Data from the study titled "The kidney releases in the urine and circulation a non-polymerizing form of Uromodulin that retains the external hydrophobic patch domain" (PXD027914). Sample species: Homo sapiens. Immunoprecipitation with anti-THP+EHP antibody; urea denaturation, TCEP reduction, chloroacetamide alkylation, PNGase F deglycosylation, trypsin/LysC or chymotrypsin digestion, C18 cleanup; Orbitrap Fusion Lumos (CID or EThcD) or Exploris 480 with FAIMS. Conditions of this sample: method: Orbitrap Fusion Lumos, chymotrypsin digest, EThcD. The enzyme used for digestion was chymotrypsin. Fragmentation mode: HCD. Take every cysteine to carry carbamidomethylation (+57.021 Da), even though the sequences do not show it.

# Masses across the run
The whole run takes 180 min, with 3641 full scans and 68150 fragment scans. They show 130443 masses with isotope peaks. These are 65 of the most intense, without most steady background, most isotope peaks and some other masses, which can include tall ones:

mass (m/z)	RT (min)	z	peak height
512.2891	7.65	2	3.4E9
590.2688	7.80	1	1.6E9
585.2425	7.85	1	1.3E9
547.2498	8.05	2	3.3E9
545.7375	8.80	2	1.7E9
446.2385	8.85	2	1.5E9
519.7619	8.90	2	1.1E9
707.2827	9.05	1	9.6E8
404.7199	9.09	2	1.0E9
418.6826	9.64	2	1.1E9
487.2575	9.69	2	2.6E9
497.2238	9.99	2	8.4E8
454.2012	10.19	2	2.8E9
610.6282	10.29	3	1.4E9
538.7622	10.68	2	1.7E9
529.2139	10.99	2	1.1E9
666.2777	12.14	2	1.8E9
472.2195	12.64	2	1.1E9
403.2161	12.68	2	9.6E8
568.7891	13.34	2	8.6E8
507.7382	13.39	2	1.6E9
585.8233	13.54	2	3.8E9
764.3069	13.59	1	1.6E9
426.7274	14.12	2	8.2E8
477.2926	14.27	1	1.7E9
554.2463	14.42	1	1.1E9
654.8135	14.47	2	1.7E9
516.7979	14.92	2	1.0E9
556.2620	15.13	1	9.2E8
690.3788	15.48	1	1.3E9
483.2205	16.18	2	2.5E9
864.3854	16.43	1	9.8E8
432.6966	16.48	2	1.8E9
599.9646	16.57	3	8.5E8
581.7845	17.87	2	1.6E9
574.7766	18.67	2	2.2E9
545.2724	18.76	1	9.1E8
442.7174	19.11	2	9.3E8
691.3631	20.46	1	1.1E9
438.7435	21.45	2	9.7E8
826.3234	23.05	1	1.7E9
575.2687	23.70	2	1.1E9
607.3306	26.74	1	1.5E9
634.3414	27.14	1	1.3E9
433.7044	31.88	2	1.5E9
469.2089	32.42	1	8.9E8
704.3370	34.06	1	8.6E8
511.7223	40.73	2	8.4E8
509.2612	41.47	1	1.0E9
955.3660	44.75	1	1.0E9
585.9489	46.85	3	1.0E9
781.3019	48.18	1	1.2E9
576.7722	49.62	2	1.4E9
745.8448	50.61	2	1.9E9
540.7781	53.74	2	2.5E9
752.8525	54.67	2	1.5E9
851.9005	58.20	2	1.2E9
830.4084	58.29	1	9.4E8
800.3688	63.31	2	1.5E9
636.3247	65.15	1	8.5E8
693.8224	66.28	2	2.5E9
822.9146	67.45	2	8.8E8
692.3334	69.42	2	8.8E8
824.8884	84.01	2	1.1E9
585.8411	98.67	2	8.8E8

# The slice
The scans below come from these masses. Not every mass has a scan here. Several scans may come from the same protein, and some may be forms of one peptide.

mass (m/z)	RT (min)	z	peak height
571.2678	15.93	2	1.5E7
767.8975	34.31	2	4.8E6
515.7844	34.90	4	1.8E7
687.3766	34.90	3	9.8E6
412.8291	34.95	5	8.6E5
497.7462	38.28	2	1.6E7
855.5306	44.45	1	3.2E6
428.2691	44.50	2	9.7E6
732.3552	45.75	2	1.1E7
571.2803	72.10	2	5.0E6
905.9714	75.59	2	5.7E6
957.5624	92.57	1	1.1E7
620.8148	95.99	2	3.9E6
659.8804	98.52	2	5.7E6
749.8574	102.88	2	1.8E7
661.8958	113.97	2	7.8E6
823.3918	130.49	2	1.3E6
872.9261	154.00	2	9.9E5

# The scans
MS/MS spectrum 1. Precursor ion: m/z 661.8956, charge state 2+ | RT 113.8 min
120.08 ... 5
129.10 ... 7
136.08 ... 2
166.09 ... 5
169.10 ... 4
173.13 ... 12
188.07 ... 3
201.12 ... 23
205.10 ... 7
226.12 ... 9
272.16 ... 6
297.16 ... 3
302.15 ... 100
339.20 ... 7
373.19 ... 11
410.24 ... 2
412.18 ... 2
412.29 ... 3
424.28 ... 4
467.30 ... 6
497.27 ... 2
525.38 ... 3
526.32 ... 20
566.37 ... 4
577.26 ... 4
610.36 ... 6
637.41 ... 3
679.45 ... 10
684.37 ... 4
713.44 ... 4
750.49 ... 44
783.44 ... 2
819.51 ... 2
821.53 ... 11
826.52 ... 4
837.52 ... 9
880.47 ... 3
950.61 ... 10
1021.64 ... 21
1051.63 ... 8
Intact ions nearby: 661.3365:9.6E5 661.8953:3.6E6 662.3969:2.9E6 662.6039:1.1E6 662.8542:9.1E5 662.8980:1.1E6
What each peak is: 205.10 is y1 +W; 302.15 is y2 +P; 373.19 is y3 +A; 713.44 is y6 +KVI; 826.52 is y7 +I; 1051.63 is y9 +PQ; 526.32 is y9 2+; 201.12 is b2 +SL; 272.16 is b3 +A; 497.27 is b5 +PQ; 610.36 is b6 +I; 837.52 is b8 +KV; 950.61 is b9 +I; 1021.64 is b10 +A; 819.51 is b8-H2O; 173.13 is a2; 169.10 is internal-AP; 226.12 is internal-PQ; 297.16 is internal-APQ; 339.20 is internal-PQI; 410.24 is internal-LAPQ; 412.29 is internal-KVIA; 467.30 is internal-PQIK; 566.37 is internal-PQIKV; 679.45 is internal-PQIKVI
Call: SLAPQIKVIAPW
Estimated confidence: confident
Protein: Argininosuccinate synthase (ASS1, P00966)

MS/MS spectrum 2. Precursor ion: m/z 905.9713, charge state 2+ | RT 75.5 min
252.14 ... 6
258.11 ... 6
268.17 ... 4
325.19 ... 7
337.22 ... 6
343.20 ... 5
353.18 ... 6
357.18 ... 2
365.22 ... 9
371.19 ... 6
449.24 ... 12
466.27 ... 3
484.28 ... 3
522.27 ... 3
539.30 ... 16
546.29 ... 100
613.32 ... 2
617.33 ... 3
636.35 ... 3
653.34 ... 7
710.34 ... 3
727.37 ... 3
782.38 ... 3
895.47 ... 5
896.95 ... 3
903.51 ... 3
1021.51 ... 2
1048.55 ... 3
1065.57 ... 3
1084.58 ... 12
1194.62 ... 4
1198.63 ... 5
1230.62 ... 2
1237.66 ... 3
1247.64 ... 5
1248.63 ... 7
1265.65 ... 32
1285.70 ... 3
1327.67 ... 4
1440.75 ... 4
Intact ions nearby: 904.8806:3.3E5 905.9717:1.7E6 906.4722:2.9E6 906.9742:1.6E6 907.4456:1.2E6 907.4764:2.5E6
What each peak is: 449.24 is y4; 546.29 is y5 +P; 617.33 is y6 +A; 1084.58 is y10; 1198.63 is y11 +N; 1327.67 is y12 +E; 1440.75 is y13 +L; 258.11 is b3 +EAG; 371.19 is b4 +I; 484.28 is b5 +L; 613.32 is b6 +E; 727.37 is b7 +N; 1194.62 is b11; 1265.65 is b12 +A; 353.18 is b4-H2O; 466.27 is b5-H2O; 710.34 is b7-NH3; 1048.55 is b10-H2O; 1247.64 is b12-H2O; 1248.63 is b12-NH3; 343.20 is a4; 1237.66 is a12; 252.14 is internal-PPG; 268.17 is internal-PGL; 357.18 is internal-LEN; 365.22 is internal-PPGL; 539.30 is internal-PKNQA; 636.35 is internal-PKNQAP
Call: EAGILENPKNQAPPGLY
Estimated confidence: confident
Protein: Argininosuccinate synthase (ASS1, P00966)

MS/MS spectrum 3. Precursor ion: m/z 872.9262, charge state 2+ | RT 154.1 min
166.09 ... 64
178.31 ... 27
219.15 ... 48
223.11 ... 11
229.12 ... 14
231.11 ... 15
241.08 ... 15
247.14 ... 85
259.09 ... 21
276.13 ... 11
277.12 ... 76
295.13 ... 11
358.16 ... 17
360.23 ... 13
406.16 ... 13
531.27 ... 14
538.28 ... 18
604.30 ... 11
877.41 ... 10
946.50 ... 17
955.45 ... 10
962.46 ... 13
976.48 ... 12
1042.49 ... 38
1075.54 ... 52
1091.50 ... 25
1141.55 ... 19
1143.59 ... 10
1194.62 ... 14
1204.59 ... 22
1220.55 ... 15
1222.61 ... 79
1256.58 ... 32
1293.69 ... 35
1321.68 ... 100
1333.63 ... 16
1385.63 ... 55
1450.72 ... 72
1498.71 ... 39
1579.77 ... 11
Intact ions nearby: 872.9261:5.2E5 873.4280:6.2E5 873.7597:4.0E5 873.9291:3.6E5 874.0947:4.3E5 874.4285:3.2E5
What each peak is: 166.09 is y1 +F; 295.13 is y2 +E; 955.45 is y7; 1042.49 is y8 +S; 1141.55 is y9 +V; 1256.58 is y10 +D; 1385.63 is y11 +E; 1498.71 is y12 +I; 247.14 is b2 +VF; 360.23 is b3 +I; 604.30 is b5 +ED; 946.50 is b8 +VSR; 1075.54 is b9 +E; 538.28 is b9 2+; 1222.61 is b10 +F; 1321.68 is b11 +V; 1450.72 is b12 +E; 1579.77 is b13 +E; 277.12 is y2-H2O; 406.16 is y3-H2O; 219.15 is a2; 1194.62 is a10; 1293.69 is a11; 229.12 is internal-VE; 241.08 is internal-EE-H2O; 259.09 is internal-EE; 358.16 is internal-IED
Call: VFIEDVSREFVEEF
Estimated confidence: confident
Protein: Argininosuccinate synthase (ASS1, P00966)

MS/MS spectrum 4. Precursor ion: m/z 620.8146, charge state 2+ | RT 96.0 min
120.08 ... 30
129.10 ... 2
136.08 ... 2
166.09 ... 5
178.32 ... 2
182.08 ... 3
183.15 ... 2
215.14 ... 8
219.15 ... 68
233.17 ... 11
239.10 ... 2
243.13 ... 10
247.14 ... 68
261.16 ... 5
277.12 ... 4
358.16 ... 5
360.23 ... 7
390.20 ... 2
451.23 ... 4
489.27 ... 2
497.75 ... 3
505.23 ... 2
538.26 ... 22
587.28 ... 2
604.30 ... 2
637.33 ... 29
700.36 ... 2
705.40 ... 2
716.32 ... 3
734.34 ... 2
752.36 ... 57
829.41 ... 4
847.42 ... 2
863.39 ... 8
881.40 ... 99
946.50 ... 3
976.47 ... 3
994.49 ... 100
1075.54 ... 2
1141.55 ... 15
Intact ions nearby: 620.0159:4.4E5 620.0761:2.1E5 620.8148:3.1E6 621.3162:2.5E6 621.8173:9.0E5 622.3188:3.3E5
Compared with scan 3, the neutral mass is about 504.22 Da lighter. Shared peaks include scan 3's b2, b3, b5, b8, b9 and y1. Moved by the same mass: scan 3's y7 to 451.23 (y3 here), y8 to 538.26 (y4 here), y9 to 637.33 (y5 here), y10 to 752.36 (y6 here), y11 to 881.40 (y7 here).
What each peak is: 166.09 is y1 +F; 451.23 is y3 +RE; 538.26 is y4 +S; 637.33 is y5 +V; 752.36 is y6 +D; 881.40 is y7 +E; 994.49 is y8 +I; 497.75 is y8 2+; 1141.55 is y9 +F; 247.14 is b2 +VF; 360.23 is b3 +I; 489.27 is b4 +E; 604.30 is b5 +D; 946.50 is b8 +VSR; 1075.54 is b9 +E; 277.12 is y2-H2O; 863.39 is y7-H2O; 976.47 is y8-H2O; 219.15 is a2; 215.14 is internal-IE-CO; 233.17 is internal-FI-CO; 243.13 is internal-IE; 261.16 is internal-FI; 358.16 is internal-IED; 390.20 is internal-FIE; 505.23 is internal-FIED; 120.08 is immonium F
Call: VFIEDVSREF
Estimated confidence: confident
Protein: Argininosuccinate synthase (ASS1, P00966)

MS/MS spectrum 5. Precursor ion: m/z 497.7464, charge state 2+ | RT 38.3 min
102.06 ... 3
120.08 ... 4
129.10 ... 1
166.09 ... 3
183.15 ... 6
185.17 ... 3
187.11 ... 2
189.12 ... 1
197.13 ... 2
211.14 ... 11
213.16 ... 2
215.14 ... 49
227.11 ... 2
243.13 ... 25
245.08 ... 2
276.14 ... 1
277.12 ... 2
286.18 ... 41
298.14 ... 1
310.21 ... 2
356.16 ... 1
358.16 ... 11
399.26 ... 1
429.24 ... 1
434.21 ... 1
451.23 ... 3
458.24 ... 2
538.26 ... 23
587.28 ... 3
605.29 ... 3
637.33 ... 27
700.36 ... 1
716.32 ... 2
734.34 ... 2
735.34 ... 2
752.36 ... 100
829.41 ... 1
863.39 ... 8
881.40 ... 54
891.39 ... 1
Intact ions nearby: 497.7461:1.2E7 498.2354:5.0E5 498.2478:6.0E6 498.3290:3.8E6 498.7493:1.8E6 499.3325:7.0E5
Against scan 4, this peptide measures about 246.14 Da lighter. Shared peaks include that scan's y1, y3, y4, y5, y6 and y7. Moved by the same mass: scan 4's b4 to 243.13 (b2 here), b5 to 358.16 (b3 here), b8 to 700.36 (b6 here), b9 to 829.41 (b7 here).
What each peak is: 166.09 is y1 +F; 451.23 is y3 +RE; 538.26 is y4 +S; 637.33 is y5 +V; 752.36 is y6 +D; 881.40 is y7 +E; 243.13 is b2 +IE; 358.16 is b3 +D; 700.36 is b6 +VSR; 829.41 is b7 +E; 277.12 is y2-H2O; 434.21 is y3-NH3; 734.34 is y6-H2O; 735.34 is y6-NH3; 863.39 is y7-H2O; 215.14 is a2; 187.11 is internal-VS; 245.08 is internal-ED; 458.24 is internal-DVSR; 102.06 is immonium E; 120.08 is immonium F
Call: IEDVSREF
Estimated confidence: confident
Protein: Argininosuccinate synthase (ASS1, P00966)

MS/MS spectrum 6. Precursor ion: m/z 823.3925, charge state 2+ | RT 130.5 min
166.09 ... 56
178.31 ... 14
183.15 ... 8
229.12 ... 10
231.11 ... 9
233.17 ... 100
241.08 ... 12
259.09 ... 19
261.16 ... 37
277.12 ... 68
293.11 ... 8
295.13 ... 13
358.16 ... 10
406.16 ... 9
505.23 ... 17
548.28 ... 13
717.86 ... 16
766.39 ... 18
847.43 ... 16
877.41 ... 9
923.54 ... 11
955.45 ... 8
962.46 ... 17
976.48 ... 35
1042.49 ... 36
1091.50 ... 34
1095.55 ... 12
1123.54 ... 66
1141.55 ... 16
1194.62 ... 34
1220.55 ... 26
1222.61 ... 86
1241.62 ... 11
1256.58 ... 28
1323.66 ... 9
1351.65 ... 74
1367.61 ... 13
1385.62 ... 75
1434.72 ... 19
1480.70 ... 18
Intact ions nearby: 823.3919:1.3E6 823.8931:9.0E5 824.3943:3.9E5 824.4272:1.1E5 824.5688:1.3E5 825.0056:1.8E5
Against scan 3, this peptide measures about 99.07 Da lighter. The peaks in common include scan 3's y1, y2, y7, y8, y9, y10 and y11. Shifted by that mass: that scan's b3 to 261.16 (b2 here), b5 to 505.23 (b4 here), b8 to 847.43 (b7 here), b9 to 976.48 (b8 here), b10 to 1123.54 (b9 here).
What each peak is: 166.09 is y1 +F; 295.13 is y2 +E; 955.45 is y7; 1042.49 is y8 +S; 1141.55 is y9 +V; 1256.58 is y10 +D; 1385.62 is y11 +E; 261.16 is b2 +FI; 505.23 is b4 +ED; 847.43 is b7 +VSR; 976.48 is b8 +E; 1123.54 is b9 +F; 1222.61 is b10 +V; 1351.65 is b11 +E; 1480.70 is b12 +E; 277.12 is y2-H2O; 406.16 is y3-H2O; 1367.61 is y11-H2O; 233.17 is a2; 1095.55 is a9; 1194.62 is a10; 1323.66 is a11; 229.12 is internal-VE; 241.08 is internal-EE-H2O; 259.09 is internal-EE; 358.16 is internal-IED
Call: FIEDVSREFVEEF
Estimated confidence: confident
Protein: Argininosuccinate synthase (ASS1, P00966)

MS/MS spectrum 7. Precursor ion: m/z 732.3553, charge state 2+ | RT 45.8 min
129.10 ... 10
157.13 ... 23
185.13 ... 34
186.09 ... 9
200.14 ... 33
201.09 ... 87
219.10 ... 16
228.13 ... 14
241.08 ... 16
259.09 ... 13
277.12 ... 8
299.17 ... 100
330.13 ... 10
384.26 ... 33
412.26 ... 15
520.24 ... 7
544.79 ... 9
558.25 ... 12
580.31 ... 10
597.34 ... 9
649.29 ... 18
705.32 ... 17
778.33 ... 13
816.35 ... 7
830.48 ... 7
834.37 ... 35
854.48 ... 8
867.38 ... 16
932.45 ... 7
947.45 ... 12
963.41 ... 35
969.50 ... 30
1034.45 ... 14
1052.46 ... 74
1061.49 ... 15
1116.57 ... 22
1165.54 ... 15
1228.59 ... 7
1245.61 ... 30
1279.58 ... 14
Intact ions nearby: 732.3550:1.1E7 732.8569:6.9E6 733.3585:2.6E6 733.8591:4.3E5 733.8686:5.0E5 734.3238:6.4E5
What each peak is: 219.10 is y2 +EA; 867.38 is y7; 1052.46 is y9 +GQ; 1165.54 is y10 +I; 1279.58 is y11 +N; 185.13 is b2 +LA; 299.17 is b3 +N; 412.26 is b4 +I; 597.34 is b6 +GQ; 854.48 is b8 +KE; 969.50 is b9 +D; 1116.57 is b10 +F; 1245.61 is b11 +E; 201.09 is y2-H2O; 330.13 is y3-H2O; 1034.45 is y9-H2O; 580.31 is b6-NH3; 1228.59 is b11-NH3; 157.13 is a2; 384.26 is a4; 186.09 is internal-AN; 200.14 is internal-NI-CO; 228.13 is internal-NI; 241.08 is internal-EE-H2O; 259.09 is internal-EE; 277.12 is internal-FE; 520.24 is internal-KEDF
Call: LANIGQKEDFEEA
Estimated confidence: confident
Protein: Argininosuccinate synthase (ASS1, P00966)

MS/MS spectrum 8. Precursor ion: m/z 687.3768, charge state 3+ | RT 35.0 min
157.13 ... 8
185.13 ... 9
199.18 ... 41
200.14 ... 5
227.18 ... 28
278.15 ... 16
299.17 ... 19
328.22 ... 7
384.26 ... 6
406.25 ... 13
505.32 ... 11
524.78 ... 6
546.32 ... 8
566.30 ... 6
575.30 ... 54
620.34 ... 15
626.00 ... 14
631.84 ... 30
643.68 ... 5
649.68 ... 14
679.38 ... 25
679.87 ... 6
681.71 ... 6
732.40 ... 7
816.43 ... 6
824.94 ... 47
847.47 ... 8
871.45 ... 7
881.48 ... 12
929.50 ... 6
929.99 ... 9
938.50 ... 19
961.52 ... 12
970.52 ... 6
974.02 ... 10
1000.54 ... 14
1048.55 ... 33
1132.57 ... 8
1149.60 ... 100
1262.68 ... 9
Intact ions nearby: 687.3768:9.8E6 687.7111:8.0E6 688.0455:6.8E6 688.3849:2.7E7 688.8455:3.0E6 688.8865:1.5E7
What each peak is: 546.32 is y9 2+; 732.40 is y12 2+ +KED; 824.94 is y14 2+ +GQ; 881.48 is y15 2+ +I; 938.50 is y16 2+ +N; 626.00 is y16 3+; 974.02 is y17 2+ +A; 649.68 is y17 3+; 185.13 is b2 +LA; 299.17 is b3 +N; 929.50 is b16 2+; 816.43 is y14-NH3 2+; 929.99 is y16-NH3 2+; 157.13 is a2; 681.71 is parent-NH3 3+
Call: LANIGQKEDFEEARKKAL
Estimated confidence: probable
Protein: Argininosuccinate synthase (ASS1, P00966)

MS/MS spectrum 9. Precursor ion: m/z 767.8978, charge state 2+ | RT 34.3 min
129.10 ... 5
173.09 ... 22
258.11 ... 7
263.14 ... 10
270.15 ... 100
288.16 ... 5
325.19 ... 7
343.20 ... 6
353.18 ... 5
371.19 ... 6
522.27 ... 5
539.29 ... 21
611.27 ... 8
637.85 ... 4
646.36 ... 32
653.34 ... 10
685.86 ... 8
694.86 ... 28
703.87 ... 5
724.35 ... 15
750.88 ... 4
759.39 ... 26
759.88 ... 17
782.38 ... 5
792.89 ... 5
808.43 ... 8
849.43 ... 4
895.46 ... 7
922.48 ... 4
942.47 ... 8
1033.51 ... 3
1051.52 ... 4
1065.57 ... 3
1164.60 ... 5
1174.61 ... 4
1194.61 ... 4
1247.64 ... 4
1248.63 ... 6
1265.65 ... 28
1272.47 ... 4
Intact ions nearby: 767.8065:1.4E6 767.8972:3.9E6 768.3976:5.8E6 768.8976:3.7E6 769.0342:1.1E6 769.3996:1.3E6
Relative to scan 2, this peptide measures about 276.15 Da lighter. The peaks in common include that scan's b3, b4, b11 and b12. Moved by the same mass: scan 2's y4 to 173.09 (y2 here), y5 to 270.15 (y3 here), y10 to 808.43 (y8 here), y11 to 922.48 (y9 here), y12 to 1051.52 (y10 here).
What each peak is: 173.09 is y2 +PG; 270.15 is y3 +P; 808.43 is y8; 922.48 is y9 +N; 1051.52 is y10 +E; 1164.60 is y11 +L; 258.11 is b3 +EAG; 371.19 is b4 +I; 1194.61 is b11; 1265.65 is b12 +A; 1033.51 is y10-H2O; 694.86 is y14-NH3 2+; 353.18 is b4-H2O; 1247.64 is b12-H2O; 1248.63 is b12-NH3; 343.20 is a4; 759.39 is parent-NH3 2+; 539.29 is internal-PKNQA
Call: EAGILENPKNQAPPG
Estimated confidence: confident
Protein: Argininosuccinate synthase (ASS1, P00966)

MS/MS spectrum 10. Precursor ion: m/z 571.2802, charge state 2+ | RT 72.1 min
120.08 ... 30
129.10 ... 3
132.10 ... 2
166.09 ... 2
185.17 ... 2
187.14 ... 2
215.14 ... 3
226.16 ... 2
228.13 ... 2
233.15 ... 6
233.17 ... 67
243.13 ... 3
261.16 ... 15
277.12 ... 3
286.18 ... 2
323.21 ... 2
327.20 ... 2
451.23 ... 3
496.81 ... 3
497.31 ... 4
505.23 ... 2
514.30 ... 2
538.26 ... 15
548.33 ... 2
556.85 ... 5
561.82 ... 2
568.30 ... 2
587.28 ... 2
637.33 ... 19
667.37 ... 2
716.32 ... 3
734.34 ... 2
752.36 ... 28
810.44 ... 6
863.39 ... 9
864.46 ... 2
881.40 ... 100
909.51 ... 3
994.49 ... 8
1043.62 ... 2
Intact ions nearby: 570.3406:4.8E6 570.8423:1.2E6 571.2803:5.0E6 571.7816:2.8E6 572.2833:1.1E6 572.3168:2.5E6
Relative to scan 4, this peptide measures about 99.07 Da lighter. Recurring here: that scan's y1, y3, y4, y5, y6, y7 and y8. Shifted by that mass: scan 4's b3 to 261.16 (b2 here), b5 to 505.23 (b4 here).
What each peak is: 166.09 is y1 +F; 451.23 is y3 +RE; 538.26 is y4 +S; 637.33 is y5 +V; 752.36 is y6 +D; 881.40 is y7 +E; 994.49 is y8 +I; 261.16 is b2 +FI; 505.23 is b4 +ED; 277.12 is y2-H2O; 863.39 is y7-H2O; 233.17 is a2; 215.14 is internal-IE-CO; 243.13 is internal-IE; 120.08 is immonium F
Call: FIEDVSREF
Estimated confidence: confident
Protein: Argininosuccinate synthase (ASS1, P00966)

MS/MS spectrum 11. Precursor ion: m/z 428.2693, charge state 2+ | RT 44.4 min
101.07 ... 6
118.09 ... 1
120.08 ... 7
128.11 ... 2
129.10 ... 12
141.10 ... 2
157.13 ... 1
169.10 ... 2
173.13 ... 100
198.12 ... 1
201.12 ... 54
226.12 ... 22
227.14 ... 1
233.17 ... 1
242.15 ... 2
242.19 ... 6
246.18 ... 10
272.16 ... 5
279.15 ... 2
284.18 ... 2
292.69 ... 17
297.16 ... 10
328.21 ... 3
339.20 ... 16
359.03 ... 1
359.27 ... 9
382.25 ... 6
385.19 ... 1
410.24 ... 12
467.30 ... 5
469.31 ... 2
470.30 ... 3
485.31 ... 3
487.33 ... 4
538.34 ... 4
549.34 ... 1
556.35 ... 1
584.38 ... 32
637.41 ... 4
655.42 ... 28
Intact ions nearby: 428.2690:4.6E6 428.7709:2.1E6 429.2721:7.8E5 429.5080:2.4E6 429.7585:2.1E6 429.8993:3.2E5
Relative to scan 1, this peptide measures about 467.25 Da lighter. The peaks in common include that scan's b2 and b3. Shifted by that mass, divided by the ion's charge: that scan's y6 to 246.18 (y2 here), y7 to 359.27 (y3 here), y9 to 584.38 (y5 here), y9 2+ to 292.69 (y5 2+ here).
What each peak is: 118.09 is y1 +V; 246.18 is y2 +K; 359.27 is y3 +I; 487.33 is y4 +Q; 584.38 is y5 +P; 292.69 is y5 2+; 655.42 is y6 +A; 328.21 is y6 2+; 201.12 is b2 +SL; 272.16 is b3 +A; 469.31 is y4-H2O; 470.30 is y4-NH3; 284.18 is y5-NH3 2+; 173.13 is a2; 141.10 is internal-AP-CO; 169.10 is internal-AP; 198.12 is internal-PQ-CO; 226.12 is internal-PQ; 242.15 is internal-QI; 242.19 is internal-IK; 297.16 is internal-APQ; 339.20 is internal-PQI; 410.24 is internal-LAPQ; 467.30 is internal-PQIK; 101.07 is immonium Q
Call: SLAPQIKV
Estimated confidence: confident
Protein: Argininosuccinate synthase (ASS1, P00966)

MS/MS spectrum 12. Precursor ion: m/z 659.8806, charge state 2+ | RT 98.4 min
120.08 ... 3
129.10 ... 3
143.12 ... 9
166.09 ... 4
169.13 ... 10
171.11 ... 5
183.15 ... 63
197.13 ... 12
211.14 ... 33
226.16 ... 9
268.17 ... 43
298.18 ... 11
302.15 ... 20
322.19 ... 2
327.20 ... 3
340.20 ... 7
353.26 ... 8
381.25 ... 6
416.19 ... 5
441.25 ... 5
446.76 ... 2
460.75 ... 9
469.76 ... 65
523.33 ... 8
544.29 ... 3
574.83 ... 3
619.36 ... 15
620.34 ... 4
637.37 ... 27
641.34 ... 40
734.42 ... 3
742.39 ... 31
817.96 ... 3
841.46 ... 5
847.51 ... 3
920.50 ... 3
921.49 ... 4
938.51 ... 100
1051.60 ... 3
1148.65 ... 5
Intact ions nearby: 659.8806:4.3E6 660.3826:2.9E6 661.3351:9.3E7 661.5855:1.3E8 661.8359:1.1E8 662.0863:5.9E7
What each peak is: 302.15 is y2 +PW; 416.19 is y3 +N; 544.29 is y4 +K; 641.34 is y5 +P; 742.39 is y6 +T; 841.46 is y7 +V; 938.51 is y8 +P; 469.76 is y8 2+; 1051.60 is y9 +I; 1148.65 is y10 +P; 574.83 is y10 2+; 171.11 is b2 +GI; 268.17 is b3 +P; 381.25 is b4 +I; 920.50 is y8-H2O; 921.49 is y8-NH3; 460.75 is y8-H2O 2+; 143.12 is a2; 353.26 is a4; 169.13 is internal-PV-CO; 183.15 is internal-IP-CO; 197.13 is internal-PV; 211.14 is internal-IP; 226.16 is internal-PK; 298.18 is internal-PVT; 327.20 is internal-TPK; 340.20 is internal-PKN; 441.25 is internal-TPKN; 523.33 is internal-PVTPK; 637.37 is internal-PVTPKN
Call: GIPIPVTPKNPW
Estimated confidence: confident
Protein: Argininosuccinate synthase (ASS1, P00966)

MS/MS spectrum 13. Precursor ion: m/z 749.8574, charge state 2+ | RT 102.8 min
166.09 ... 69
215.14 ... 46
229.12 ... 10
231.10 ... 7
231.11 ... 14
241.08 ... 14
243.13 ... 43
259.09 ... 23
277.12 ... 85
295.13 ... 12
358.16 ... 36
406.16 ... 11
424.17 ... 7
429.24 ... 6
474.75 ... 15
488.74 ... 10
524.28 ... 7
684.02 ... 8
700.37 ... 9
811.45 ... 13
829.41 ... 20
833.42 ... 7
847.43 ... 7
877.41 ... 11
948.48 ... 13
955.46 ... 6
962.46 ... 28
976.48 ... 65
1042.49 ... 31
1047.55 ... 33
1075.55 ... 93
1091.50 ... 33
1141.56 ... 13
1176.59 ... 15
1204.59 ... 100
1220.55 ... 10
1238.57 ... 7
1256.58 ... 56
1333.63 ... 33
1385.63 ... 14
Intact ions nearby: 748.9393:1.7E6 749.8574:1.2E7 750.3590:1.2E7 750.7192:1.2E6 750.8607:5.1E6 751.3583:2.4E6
Against scan 6, the neutral mass is about 147.07 Da lighter. Shared peaks include scan 6's y1, y2, y7, y8, y9, y10 and y11. Moved by the same mass: scan 6's b4 to 358.16 (b3 here), b7 to 700.37 (b6 here), b8 to 829.41 (b7 here), b9 to 976.48 (b8 here), b10 to 1075.55 (b9 here).
What each peak is: 166.09 is y1 +F; 295.13 is y2 +E; 424.17 is y3 +E; 955.46 is y7; 1042.49 is y8 +S; 1141.56 is y9 +V; 1256.58 is y10 +D; 1385.63 is y11 +E; 243.13 is b2 +IE; 358.16 is b3 +D; 700.37 is b6 +VSR; 829.41 is b7 +E; 976.48 is b8 +F; 488.74 is b8 2+; 1075.55 is b9 +V; 1204.59 is b10 +E; 1333.63 is b11 +E; 277.12 is y2-H2O; 406.16 is y3-H2O; 1238.57 is y10-H2O; 215.14 is a2; 948.48 is a8; 1047.55 is a9; 1176.59 is a10; 229.12 is internal-VE; 231.10 is internal-EE-CO; 241.08 is internal-EE-H2O; 259.09 is internal-EE
Call: IEDVSREFVEEF
Estimated confidence: confident
Protein: Argininosuccinate synthase (ASS1, P00966)

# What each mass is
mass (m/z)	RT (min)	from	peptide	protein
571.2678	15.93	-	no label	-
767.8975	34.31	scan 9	EAGILENPKNQAPPG	ASS1
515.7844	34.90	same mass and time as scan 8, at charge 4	LANIGQKEDFEEARKKAL	ASS1
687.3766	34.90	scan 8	LANIGQKEDFEEARKKAL	ASS1
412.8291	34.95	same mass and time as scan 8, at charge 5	LANIGQKEDFEEARKKAL	ASS1
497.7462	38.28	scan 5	IEDVSREF	ASS1
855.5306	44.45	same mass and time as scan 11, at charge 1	SLAPQIKV	ASS1
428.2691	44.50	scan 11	SLAPQIKV	ASS1
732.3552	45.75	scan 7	LANIGQKEDFEEA	ASS1
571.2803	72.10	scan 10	FIEDVSREF	ASS1
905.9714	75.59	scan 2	EAGILENPKNQAPPGLY	ASS1
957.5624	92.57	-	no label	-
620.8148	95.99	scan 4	VFIEDVSREF	ASS1
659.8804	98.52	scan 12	GIPIPVTPKNPW	ASS1
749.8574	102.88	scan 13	IEDVSREFVEEF	ASS1
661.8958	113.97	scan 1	SLAPQIKVIAPW	ASS1
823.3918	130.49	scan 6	FIEDVSREFVEEF	ASS1
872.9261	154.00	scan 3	VFIEDVSREFVEEF	ASS1

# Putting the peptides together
- Scans 1, 2, 3, 4, 5, 6, 7, 8, 9, 10, 11, 12 and 13: 13 peptides of Argininosuccinate synthase (ASS1, P00966). These scans cover residues 35-52, 59-72, 134-145, 168-179 and 191-207 of its 412 residues.